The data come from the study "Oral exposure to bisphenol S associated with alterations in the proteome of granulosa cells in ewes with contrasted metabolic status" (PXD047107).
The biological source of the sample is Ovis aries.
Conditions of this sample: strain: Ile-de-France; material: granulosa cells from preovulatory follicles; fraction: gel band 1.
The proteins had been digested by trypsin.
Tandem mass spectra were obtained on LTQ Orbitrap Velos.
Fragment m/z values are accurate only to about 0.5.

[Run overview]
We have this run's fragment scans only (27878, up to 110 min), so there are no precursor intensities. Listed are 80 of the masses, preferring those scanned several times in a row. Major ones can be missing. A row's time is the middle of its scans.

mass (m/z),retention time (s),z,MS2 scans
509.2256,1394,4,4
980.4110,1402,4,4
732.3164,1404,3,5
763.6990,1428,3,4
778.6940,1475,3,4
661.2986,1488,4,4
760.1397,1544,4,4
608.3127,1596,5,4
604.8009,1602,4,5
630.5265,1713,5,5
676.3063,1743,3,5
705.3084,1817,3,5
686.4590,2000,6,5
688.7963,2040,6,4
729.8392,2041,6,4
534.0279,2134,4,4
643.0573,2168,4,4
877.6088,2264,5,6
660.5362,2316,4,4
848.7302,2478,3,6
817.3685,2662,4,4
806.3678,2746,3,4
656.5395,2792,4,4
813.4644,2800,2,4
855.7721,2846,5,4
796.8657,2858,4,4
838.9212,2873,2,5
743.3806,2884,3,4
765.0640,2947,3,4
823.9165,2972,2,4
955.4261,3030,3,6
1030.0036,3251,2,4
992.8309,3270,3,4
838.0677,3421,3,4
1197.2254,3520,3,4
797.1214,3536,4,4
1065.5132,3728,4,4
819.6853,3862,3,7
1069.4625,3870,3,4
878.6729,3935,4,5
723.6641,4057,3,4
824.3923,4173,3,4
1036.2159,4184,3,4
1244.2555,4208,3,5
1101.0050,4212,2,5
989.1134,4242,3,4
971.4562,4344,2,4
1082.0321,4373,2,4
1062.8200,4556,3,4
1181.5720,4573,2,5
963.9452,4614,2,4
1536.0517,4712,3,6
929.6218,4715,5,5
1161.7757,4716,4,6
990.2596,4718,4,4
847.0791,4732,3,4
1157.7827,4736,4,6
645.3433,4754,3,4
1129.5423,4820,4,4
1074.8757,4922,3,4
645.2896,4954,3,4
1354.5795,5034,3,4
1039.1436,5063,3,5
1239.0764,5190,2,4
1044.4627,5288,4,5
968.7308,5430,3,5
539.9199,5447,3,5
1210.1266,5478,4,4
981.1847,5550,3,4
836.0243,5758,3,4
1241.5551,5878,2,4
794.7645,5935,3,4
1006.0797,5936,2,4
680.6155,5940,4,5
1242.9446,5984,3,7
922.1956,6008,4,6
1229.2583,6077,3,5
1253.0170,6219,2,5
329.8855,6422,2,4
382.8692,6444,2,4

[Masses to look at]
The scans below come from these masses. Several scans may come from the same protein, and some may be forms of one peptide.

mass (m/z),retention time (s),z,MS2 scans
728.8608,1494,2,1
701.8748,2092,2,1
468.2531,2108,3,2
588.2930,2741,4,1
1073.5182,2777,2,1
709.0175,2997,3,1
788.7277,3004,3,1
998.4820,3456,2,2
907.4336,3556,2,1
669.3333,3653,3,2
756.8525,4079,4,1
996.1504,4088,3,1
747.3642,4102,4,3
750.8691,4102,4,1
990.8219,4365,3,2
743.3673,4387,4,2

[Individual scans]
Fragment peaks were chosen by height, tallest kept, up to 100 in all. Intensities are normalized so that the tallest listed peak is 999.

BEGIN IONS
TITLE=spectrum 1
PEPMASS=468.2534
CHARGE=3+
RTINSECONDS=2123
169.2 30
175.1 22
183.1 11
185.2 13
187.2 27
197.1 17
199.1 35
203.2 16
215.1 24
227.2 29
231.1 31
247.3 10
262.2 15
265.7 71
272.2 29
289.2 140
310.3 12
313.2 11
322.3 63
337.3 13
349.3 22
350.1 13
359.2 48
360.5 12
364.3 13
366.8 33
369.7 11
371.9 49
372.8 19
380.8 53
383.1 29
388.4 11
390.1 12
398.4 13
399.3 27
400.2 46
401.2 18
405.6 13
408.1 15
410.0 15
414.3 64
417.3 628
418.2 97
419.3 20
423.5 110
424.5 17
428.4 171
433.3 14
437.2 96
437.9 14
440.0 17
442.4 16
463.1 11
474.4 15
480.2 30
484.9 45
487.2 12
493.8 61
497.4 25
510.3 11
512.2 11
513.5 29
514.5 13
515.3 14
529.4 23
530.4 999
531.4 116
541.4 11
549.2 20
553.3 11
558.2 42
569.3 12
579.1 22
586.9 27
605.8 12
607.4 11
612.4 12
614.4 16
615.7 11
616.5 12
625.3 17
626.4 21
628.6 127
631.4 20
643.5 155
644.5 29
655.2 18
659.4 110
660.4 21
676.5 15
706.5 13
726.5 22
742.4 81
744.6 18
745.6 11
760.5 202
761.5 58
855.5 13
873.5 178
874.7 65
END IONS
Match: unidentified

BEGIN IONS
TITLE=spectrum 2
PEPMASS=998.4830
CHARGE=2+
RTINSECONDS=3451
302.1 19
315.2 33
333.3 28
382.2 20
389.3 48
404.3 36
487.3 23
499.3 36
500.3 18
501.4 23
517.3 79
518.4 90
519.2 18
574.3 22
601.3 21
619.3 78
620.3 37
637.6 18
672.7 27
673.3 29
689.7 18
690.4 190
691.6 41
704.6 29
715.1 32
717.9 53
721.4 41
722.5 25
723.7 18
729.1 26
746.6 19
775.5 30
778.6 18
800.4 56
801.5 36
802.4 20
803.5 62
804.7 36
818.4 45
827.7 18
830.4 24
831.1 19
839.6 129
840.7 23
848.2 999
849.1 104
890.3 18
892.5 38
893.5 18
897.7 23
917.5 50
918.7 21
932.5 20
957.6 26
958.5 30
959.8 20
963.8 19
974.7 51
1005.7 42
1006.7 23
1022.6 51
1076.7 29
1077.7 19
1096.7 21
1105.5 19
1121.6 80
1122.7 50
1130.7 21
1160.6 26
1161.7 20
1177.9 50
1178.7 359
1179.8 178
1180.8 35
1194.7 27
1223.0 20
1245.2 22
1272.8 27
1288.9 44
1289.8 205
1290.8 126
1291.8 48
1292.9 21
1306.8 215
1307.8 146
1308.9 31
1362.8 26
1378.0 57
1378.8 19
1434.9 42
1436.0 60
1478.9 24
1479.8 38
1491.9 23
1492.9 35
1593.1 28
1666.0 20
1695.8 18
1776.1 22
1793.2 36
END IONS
Match: WDPYKQGFGNIATNAEGK (0.99)
Annotation: y3-18 315.2; y3 333.3; y4 404.3; y5-17 501.4; y5 518.4; y5 M+1 519.2; y7 or b5 690.4; b6-18 800.4; y8 803.5; y8 M+1 804.7; b6 818.4; y16^2 848.2; y9 917.5; y9 M+1 918.7; y10-17 957.6; y10 974.7; b8-17 1005.7; b8-17 M+1 1006.7; b8 1022.6; y11 1121.6; y11 M+1 1122.7; y12 1178.7; y12 M+1 1179.8; y13-17 or b11-17 1289.8; y13 or b11 1306.8; y14 1434.9; b13 1478.9

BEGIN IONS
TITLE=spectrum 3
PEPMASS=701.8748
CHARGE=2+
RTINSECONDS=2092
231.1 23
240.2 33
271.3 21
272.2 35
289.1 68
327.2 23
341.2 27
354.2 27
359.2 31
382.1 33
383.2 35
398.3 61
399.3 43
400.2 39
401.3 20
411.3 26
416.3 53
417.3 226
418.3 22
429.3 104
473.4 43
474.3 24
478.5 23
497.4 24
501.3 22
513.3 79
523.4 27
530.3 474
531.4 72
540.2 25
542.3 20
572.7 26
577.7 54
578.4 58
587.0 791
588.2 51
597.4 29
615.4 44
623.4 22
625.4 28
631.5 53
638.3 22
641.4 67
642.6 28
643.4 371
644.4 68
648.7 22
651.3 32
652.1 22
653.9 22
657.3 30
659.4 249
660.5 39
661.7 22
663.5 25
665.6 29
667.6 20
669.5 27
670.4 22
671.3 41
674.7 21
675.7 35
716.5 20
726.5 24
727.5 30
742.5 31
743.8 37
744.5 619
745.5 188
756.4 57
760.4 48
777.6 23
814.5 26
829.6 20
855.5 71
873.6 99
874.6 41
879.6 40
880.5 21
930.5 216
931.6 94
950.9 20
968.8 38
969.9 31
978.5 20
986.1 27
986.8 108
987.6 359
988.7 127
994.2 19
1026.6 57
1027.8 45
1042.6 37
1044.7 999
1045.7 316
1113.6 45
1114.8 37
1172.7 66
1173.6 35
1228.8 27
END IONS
Match: no peptide assigned

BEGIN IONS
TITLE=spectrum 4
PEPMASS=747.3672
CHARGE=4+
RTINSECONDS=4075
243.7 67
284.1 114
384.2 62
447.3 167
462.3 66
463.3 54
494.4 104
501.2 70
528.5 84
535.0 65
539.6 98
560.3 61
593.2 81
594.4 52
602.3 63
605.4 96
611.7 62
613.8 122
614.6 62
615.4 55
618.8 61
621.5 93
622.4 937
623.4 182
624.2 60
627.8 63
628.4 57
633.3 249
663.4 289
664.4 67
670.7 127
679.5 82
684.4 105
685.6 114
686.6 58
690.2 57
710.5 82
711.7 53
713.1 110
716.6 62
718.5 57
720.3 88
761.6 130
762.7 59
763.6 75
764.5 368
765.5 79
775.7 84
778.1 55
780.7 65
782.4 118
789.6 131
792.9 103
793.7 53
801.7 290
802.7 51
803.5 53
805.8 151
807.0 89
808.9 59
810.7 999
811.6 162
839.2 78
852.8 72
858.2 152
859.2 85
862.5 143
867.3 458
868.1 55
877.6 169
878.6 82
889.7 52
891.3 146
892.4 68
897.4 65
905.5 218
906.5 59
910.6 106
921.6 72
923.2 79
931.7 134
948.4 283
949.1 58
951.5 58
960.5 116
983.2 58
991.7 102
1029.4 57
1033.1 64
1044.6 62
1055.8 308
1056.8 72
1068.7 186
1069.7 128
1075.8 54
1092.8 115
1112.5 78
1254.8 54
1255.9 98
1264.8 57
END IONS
Match: KYC(cam)GIPGEYWLGNDKISQLTNM(ox)GPTK (0.99)
Annotation: b5-17 605.4; b5 622.4; b5 M+1 623.4; b10^2 627.8; y6 663.4; y6 M+1 664.4; b11^2 684.4; b12^2 713.1; y7 764.5; y7 M+1 765.5; y15-18^2 801.7; y15^2 810.7; y16-18^2 858.2; y16^2 867.3; y8 877.6; y8 M+1 878.6; b8 905.5; b8 M+1 906.5; b16^2 948.4; b17^2 991.7; b18^2 1055.8; b9 1068.7; b9 M+1 1069.7; b10 1254.8

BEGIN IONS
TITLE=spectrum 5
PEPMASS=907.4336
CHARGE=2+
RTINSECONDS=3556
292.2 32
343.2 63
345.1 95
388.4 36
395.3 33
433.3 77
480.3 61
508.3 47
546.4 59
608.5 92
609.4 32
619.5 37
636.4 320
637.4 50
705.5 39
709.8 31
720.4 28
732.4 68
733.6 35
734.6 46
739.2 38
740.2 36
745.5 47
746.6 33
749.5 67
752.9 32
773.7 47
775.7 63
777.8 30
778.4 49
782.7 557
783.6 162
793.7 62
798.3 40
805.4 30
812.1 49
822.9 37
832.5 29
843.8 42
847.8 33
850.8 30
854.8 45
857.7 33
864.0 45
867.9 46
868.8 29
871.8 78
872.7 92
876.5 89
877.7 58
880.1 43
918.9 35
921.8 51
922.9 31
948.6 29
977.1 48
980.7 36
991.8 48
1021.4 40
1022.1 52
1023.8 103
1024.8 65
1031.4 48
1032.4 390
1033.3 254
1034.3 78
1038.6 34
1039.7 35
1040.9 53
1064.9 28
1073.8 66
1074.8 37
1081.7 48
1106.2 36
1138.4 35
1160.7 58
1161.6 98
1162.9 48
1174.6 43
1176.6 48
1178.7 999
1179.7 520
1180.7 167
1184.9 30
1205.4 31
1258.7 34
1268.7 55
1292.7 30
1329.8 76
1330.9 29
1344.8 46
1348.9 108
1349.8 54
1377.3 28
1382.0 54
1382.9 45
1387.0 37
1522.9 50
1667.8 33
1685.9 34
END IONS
Match: KYC(pam)GIPGEYWLGNDK (0.85); other (0.15)
Annotation: b2 292.2; y4 433.3; y5 546.4; a5 608.5; b5-17 619.5; b5 636.4; b5 M+1 637.4; a6 705.5; y6 732.4; y9 1081.7; y10-18 1160.7; y10-17 1161.6; y10 1178.7; y10 M+1 1179.7; b10 1268.7; y12 1348.9; y12 M+1 1349.8; b11 1382.0; b11 M+1 1382.9; y13 1522.9; y14 1685.9

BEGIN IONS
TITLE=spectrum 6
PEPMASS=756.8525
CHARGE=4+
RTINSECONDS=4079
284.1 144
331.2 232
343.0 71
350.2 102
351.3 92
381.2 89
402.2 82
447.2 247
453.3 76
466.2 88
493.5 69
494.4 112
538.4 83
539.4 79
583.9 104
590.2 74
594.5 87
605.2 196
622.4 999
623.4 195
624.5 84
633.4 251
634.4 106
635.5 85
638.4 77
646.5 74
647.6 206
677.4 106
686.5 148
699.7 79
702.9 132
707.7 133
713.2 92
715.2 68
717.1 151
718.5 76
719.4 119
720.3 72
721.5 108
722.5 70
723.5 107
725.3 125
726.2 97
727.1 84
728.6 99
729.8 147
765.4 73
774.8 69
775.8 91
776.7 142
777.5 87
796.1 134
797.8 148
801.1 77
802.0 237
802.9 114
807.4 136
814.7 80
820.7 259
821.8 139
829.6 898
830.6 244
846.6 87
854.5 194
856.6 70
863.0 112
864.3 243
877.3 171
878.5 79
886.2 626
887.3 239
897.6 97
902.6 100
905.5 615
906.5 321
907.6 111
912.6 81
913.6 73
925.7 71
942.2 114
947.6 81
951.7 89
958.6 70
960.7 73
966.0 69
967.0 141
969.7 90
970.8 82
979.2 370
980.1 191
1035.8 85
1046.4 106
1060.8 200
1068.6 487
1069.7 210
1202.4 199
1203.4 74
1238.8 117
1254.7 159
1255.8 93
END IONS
Compared with scan 4, this peptide measures about 37.94 Da heavier. Recurring here: scan 4's b5, b8, b9 and b10. Shifted by that mass, divided by the ion's charge: that scan's b16^2 to 967.0, y15^2 to 829.6, y16^2 to 886.2.
Match: KYC(cam)GIPGEYWLGNDKISQLTNM(ox)GPTK + a calcium ion in place of two protons (+37.947 Da) (site open) (0.90)
Annotation: y4 402.2; b8^2 453.3; b5 622.4; b5 M+1 623.4; b6 719.4; b6 M+1 720.3; y14^2 801.1; y15^2 829.6; b14^2 846.6; y16^2 886.2; b8 905.5; b8 M+1 906.5; b16^2 967.0; y17^2 979.2; y18^2 1060.8; b9 1068.6; b9 M+1 1069.7; b21^2 1238.8; b10 1254.7; b10 M+1 1255.8

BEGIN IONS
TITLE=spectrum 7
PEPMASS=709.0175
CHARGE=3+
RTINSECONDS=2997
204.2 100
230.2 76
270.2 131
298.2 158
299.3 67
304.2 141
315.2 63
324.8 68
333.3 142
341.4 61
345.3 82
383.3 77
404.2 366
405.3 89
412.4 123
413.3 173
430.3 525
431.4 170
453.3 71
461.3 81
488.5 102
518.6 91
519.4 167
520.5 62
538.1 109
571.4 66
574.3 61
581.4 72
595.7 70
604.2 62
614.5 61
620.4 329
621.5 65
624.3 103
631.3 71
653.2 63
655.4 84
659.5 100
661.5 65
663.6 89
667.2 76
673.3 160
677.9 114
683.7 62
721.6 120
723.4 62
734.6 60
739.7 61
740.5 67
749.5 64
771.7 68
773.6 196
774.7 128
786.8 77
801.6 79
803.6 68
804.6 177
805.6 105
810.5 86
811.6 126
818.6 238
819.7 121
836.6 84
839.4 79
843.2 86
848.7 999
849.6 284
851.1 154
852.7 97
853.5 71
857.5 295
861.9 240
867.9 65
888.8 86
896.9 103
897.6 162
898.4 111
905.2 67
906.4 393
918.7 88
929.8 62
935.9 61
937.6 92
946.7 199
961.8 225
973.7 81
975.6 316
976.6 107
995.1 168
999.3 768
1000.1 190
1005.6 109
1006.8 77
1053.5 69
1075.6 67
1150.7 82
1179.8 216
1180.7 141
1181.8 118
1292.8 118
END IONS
Match: KWDPYKQGFGNIATN(deam)AEGK (0.98)
Annotation: y2 204.2; b2-17 298.2; y3 333.3; y4 404.2; y4 M+1 405.3; b3-18 412.4; b3-17 413.3; b3 430.3; b3 M+1 431.4; y10^2 488.5; y5 519.4; y5 M+1 520.5; y6 620.4; y6 M+1 621.5; b11^2 661.5; b5-17 or y7-18 673.3; b6-17 801.6; y8 804.6; y8 M+1 805.6; b6 818.6; b6 M+1 819.7; y16^2 848.7; b15-18^2 852.7; b15^2 861.9; y17^2 906.4; y9 or a7 918.7; b7 946.7; b17^2 961.8; y10 975.6; y10 M+1 976.6; y18^2 999.3; b9 1150.7; y12 1179.8; y12 M+1 1180.7

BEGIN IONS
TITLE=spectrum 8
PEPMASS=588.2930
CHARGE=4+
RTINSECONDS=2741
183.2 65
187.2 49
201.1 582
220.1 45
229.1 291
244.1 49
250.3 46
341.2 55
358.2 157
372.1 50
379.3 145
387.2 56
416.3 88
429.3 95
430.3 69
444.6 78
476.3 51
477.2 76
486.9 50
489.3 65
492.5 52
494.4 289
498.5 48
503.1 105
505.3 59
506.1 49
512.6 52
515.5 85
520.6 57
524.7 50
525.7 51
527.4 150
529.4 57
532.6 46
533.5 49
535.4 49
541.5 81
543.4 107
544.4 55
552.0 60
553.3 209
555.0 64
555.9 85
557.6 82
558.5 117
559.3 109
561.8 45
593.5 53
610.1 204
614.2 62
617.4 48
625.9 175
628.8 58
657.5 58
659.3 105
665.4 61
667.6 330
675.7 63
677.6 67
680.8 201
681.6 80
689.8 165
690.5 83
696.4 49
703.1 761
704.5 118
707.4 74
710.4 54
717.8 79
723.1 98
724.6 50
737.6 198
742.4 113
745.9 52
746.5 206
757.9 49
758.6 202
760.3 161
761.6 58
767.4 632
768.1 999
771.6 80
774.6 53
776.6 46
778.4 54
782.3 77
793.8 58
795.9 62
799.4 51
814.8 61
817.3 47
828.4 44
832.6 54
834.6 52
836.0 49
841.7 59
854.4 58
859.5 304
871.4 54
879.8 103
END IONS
Match: TEKGGWTVIQNRQDGSVDFGR (0.99)
Annotation: y3 379.3; b4 416.3; y4 494.4; y5 593.5; y11^2 625.9; b6 659.3; y7 or y13-18^2 737.6; b7-18 742.4; y13^2 746.5; b7 760.3; b8 859.5; b16^2 879.8

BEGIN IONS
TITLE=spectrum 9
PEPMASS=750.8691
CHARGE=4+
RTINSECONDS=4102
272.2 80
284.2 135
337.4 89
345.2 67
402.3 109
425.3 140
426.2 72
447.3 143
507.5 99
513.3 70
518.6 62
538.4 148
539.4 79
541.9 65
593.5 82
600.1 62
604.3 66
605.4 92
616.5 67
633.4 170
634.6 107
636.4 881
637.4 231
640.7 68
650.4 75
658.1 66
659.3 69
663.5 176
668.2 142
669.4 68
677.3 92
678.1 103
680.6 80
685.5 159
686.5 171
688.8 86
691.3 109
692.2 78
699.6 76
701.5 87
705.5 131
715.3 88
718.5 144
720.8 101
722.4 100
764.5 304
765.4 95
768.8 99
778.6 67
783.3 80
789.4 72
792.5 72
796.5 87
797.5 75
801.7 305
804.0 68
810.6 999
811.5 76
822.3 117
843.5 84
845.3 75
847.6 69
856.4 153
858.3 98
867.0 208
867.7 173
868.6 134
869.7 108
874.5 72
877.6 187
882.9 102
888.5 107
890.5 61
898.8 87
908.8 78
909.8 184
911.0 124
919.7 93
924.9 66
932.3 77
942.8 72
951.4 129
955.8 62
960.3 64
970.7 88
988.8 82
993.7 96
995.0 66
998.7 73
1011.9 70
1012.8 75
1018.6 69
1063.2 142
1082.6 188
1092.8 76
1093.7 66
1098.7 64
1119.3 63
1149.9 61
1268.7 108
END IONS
Relative to scan 4, this peptide measures about 14.01 Da heavier. The peaks in common include scan 4's y6, y7, y8, y15^2 and y16^2. Shifted by that mass, divided by the ion's charge: that scan's b5 to 636.4, b9 to 1082.6, b10 to 1268.7, b11^2 to 691.3, b17^2 to 998.7.
Match: KYC(pam)GIPGEYWLGNDKISQLTNM(ox)GPTK (0.70); other (0.30)
Annotation: y3 345.2; y4 402.3; b9^2 541.9; b5 636.4; b5 M+1 637.4; y6 663.5; b11^2 691.3; y7 764.5; y7 M+1 765.4; y15-18^2 801.7; y15^2 810.6; y16^2 867.0; y8 877.6; b15^2 898.8; y17^2 960.3; b17^2 998.7; b9 1082.6; b19^2 1119.3; b10 1268.7

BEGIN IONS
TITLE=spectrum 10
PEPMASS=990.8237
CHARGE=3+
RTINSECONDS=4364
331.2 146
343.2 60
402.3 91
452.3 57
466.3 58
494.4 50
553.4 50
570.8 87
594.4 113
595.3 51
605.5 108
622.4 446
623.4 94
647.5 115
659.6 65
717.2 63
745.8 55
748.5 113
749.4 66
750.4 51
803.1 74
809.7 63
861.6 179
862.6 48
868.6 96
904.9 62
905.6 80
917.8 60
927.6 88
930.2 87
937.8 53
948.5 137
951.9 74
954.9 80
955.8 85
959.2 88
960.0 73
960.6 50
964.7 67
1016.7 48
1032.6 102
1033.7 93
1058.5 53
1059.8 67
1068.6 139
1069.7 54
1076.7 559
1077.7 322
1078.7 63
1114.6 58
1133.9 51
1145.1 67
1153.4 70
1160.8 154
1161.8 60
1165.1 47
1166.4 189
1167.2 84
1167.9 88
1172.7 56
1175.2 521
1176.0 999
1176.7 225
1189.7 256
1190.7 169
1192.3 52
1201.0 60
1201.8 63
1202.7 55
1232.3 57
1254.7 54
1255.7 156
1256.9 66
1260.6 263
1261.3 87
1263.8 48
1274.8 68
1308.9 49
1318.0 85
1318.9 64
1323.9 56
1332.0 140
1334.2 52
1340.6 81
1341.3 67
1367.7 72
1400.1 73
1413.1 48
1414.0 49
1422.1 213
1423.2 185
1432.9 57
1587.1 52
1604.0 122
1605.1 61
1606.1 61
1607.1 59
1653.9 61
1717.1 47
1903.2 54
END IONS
Against scan 4, this peptide measures about 15.99 Da lighter. Shared peaks include scan 4's b5, b8, b9 and b10. Shifted by that mass: that scan's y6 to 647.5, y7 to 748.5, y8 to 861.6.
Match: KYC(cam)GIPGEYWLGNDKISQLTNMGPTK (0.99)
Annotation: y4 402.3; b3 452.3; a5 594.4; b5-17 605.5; b5 622.4; b5 M+1 623.4; y6 647.5; y12^2 659.6; y13^2 717.2; y7 748.5; y7 M+1 749.4; y8 861.6; y8 M+1 862.6; b8 905.6; y25^3 or b16^2 948.5; b9 1068.6; b9 M+1 1069.7; y10 1076.7; y10 M+1 1077.7; y21-18^2 1166.4; y11-17 1172.7; y21^2 1175.2; y11 1189.7; y11 M+1 1190.7; b10 1254.7; y23^2 1260.6; y12 1318.0; y12 M+1 1318.9; y24^2 1340.6; b11 1367.7; y25^2 1422.1; y13 1432.9; y15 1604.0; y15 M+1 1605.1; b14 1653.9; y16 1717.1; y17 1903.2

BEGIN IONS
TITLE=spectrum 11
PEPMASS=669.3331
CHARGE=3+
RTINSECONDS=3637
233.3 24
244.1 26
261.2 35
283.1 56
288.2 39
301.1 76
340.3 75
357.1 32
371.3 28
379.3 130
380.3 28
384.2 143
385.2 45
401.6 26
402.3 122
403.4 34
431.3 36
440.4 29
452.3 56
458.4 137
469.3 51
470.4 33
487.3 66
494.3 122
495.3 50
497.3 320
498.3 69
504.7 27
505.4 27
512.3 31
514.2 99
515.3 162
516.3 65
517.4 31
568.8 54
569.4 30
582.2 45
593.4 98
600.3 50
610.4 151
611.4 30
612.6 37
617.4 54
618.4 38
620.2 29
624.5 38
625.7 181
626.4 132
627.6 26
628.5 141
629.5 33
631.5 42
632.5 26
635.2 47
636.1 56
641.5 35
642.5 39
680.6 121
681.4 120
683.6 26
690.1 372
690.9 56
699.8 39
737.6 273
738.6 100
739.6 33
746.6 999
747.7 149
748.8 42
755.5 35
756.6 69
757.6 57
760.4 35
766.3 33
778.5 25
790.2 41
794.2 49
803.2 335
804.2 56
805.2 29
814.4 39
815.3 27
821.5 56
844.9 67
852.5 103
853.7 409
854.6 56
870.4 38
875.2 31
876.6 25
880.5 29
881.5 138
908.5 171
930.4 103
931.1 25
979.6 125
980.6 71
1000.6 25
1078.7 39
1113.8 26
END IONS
Match: unidentified

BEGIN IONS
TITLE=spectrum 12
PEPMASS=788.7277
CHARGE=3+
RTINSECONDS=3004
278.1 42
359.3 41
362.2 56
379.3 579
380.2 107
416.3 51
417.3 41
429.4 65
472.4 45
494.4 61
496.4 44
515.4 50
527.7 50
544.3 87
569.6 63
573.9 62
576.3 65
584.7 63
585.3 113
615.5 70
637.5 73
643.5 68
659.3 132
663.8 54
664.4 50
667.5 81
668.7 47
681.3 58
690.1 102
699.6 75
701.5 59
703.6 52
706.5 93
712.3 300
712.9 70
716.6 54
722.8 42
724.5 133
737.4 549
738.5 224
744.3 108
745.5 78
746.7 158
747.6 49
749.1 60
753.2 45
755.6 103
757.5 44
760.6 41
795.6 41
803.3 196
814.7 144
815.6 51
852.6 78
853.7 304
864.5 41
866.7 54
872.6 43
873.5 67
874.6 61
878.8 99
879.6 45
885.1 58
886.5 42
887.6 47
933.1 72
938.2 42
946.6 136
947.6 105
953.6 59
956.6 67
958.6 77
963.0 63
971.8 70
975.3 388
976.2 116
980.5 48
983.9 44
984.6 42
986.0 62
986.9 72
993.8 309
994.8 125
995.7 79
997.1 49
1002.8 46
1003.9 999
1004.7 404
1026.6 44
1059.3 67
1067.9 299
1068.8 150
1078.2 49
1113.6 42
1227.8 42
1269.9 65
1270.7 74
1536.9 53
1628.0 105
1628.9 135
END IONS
Match: no confident match

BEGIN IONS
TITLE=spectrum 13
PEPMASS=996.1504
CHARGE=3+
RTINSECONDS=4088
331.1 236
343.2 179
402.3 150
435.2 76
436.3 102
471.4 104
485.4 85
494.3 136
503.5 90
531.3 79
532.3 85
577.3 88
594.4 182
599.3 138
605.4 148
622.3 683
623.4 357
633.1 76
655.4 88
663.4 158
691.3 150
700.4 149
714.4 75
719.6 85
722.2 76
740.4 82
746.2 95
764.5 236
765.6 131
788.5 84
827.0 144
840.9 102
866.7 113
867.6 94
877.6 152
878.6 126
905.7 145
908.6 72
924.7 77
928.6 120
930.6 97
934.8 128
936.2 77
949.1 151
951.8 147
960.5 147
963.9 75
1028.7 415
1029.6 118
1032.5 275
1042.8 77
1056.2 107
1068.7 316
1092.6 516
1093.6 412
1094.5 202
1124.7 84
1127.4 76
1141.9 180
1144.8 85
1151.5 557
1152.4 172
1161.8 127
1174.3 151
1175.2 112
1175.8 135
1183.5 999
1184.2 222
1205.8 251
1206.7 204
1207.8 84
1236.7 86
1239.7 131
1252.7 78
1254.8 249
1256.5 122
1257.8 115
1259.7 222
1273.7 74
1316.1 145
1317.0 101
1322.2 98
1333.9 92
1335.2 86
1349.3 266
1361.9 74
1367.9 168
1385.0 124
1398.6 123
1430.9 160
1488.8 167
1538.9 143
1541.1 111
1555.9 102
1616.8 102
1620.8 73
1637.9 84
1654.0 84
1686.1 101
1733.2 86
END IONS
Same neutral mass as scan 4, at another charge and at about the same time. Recurring here: scan 4's b5, b8, b9, b10, y6, y7 and y8.
Match: KYC(cam)GIPGEYWLGNDKISQLTNM(ox)GPTK (0.99)
Annotation: y4 402.3; b3-17 435.2; y9^2 503.5; y5-18 531.3; b5-17 605.4; b5 622.3; b5 M+1 623.4; y6 663.4; b6 719.6; y7 764.5; y7 M+1 765.6; y8 877.6; b8 905.7; b9 1068.7; y10 1092.6; y10 M+1 1093.6; y21^2 1183.5; y11 1205.8; y11 M+1 1206.7; b10-18 1236.7; y22^2 1239.7; b10 1254.8; y12 1333.9; b11 1367.9; b13 1538.9; b14 1654.0; y16 1733.2

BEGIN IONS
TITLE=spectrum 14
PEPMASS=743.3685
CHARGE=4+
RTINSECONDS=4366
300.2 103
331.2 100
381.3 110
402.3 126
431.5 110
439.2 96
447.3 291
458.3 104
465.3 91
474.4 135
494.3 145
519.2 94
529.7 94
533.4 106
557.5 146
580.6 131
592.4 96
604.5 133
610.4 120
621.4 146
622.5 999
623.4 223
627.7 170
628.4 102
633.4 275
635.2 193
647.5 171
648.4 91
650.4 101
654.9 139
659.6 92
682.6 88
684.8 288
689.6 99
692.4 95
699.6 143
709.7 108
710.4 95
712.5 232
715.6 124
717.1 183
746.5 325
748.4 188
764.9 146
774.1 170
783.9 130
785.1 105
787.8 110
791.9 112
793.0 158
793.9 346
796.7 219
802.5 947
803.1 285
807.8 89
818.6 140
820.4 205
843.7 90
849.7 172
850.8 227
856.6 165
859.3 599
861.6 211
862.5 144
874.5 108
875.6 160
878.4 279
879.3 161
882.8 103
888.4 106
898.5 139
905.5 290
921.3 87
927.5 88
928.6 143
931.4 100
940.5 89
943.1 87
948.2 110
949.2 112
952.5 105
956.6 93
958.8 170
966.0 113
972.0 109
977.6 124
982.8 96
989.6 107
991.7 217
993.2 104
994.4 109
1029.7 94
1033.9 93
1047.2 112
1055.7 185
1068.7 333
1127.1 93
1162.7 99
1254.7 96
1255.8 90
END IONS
Same neutral mass as scan 10, at another charge and at about the same time. Recurring here: scan 10's b8, b9, b10, y4, y6, y7, y8 and y13^2.
Match: KYC(cam)GIPGEYWLGNDKISQLTNMGPTK (0.99)
Annotation: y4 402.3; y5 533.4; b5 622.5; b5 M+1 623.4; y6 647.5; y6 M+1 648.4; y13^2 717.1; y7 748.4; y14^2 774.1; y15^2 802.5; y16^2 859.3; y8 861.6; y8 M+1 862.5; b8 905.5; y9 989.6; b17^2 991.7; y18^2 1033.9; b18^2 1055.7; b9 1068.7; b20^2 1162.7; b10 1254.7; b10 M+1 1255.8

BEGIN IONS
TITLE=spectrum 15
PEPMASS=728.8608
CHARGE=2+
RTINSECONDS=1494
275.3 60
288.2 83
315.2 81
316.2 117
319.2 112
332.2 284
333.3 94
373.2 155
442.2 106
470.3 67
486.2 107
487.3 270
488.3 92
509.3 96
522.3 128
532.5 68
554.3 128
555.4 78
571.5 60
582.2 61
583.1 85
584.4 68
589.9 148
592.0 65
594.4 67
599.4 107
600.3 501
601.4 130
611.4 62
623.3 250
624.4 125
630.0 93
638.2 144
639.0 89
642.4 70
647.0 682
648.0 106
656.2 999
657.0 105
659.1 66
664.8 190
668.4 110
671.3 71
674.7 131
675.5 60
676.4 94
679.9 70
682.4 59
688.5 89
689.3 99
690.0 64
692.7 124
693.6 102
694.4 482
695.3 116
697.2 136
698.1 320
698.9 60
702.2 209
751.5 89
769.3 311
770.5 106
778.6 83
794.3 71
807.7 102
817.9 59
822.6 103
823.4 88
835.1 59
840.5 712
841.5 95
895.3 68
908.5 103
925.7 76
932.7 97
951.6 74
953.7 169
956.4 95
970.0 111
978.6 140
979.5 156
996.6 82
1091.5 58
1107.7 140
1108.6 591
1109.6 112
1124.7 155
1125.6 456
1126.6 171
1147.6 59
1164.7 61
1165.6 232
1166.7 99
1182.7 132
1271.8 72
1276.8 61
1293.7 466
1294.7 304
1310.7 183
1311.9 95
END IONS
Match: no reliable match

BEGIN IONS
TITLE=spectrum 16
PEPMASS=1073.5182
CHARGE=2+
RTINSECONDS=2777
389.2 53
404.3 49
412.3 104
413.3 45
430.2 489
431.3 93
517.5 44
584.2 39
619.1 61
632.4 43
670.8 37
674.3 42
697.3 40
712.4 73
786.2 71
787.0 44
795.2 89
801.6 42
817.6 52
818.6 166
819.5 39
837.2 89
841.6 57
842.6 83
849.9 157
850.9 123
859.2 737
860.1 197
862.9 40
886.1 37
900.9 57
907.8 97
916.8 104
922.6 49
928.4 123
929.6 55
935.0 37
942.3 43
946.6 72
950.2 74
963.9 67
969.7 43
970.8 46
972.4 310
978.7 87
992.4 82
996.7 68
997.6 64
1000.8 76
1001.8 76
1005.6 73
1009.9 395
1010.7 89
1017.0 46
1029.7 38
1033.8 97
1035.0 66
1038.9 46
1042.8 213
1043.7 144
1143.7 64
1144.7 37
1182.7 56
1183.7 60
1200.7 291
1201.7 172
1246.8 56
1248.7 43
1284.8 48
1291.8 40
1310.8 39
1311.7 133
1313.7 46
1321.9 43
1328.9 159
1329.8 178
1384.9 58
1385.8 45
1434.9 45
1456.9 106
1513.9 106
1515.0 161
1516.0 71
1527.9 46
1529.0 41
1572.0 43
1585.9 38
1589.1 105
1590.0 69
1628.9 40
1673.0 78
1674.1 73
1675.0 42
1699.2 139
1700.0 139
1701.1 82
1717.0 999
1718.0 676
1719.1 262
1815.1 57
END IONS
Match: unidentified

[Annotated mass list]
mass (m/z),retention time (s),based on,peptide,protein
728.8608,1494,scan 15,unassigned,-
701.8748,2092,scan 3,unassigned,-
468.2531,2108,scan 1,unassigned,-
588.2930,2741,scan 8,TEKGGWTVIQNRQDGSVDFGR,Fibrinogen beta chain (A0A836CUX2)
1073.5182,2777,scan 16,unassigned,-
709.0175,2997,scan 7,KWDPYKQGFGNIATN(deam)AEGK,Fibrinogen beta chain (A0A836CUX2)
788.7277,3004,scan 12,unassigned,-
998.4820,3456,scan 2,WDPYKQGFGNIATNAEGK,Fibrinogen beta chain (A0A836CUX2)
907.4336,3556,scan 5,KYC(pam)GIPGEYWLGNDK,Fibrinogen beta chain (A0A836CUX2)
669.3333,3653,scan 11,unassigned,-
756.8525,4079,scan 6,"KYC(cam)GIPGEYWLGNDKISQLTNM(ox)GPTK plus a calcium ion in place of two protons (+37.947 Da), site not determined",Fibrinogen beta chain (A0A836CUX2)
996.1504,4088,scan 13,KYC(cam)GIPGEYWLGNDKISQLTNM(ox)GPTK,Fibrinogen beta chain (A0A836CUX2)
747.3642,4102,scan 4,KYC(cam)GIPGEYWLGNDKISQLTNM(ox)GPTK,Fibrinogen beta chain (A0A836CUX2)
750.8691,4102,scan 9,KYC(pam)GIPGEYWLGNDKISQLTNM(ox)GPTK (uncertain),"Fibrinogen beta chain (A0A836CUX2), if the peptide is right"
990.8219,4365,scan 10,KYC(cam)GIPGEYWLGNDKISQLTNMGPTK,Fibrinogen beta chain (A0A836CUX2)
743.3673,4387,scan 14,KYC(cam)GIPGEYWLGNDKISQLTNMGPTK,Fibrinogen beta chain (A0A836CUX2)

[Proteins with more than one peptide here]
- Scans 2, 4, 5, 6, 7, 8, 10, 13 and 14: 5 peptides of Fibrinogen beta chain (JEQ12_007054, A0A836CUX2). These scans cover residues 277-342 of its 494 residues. Scan 9 may belong here too.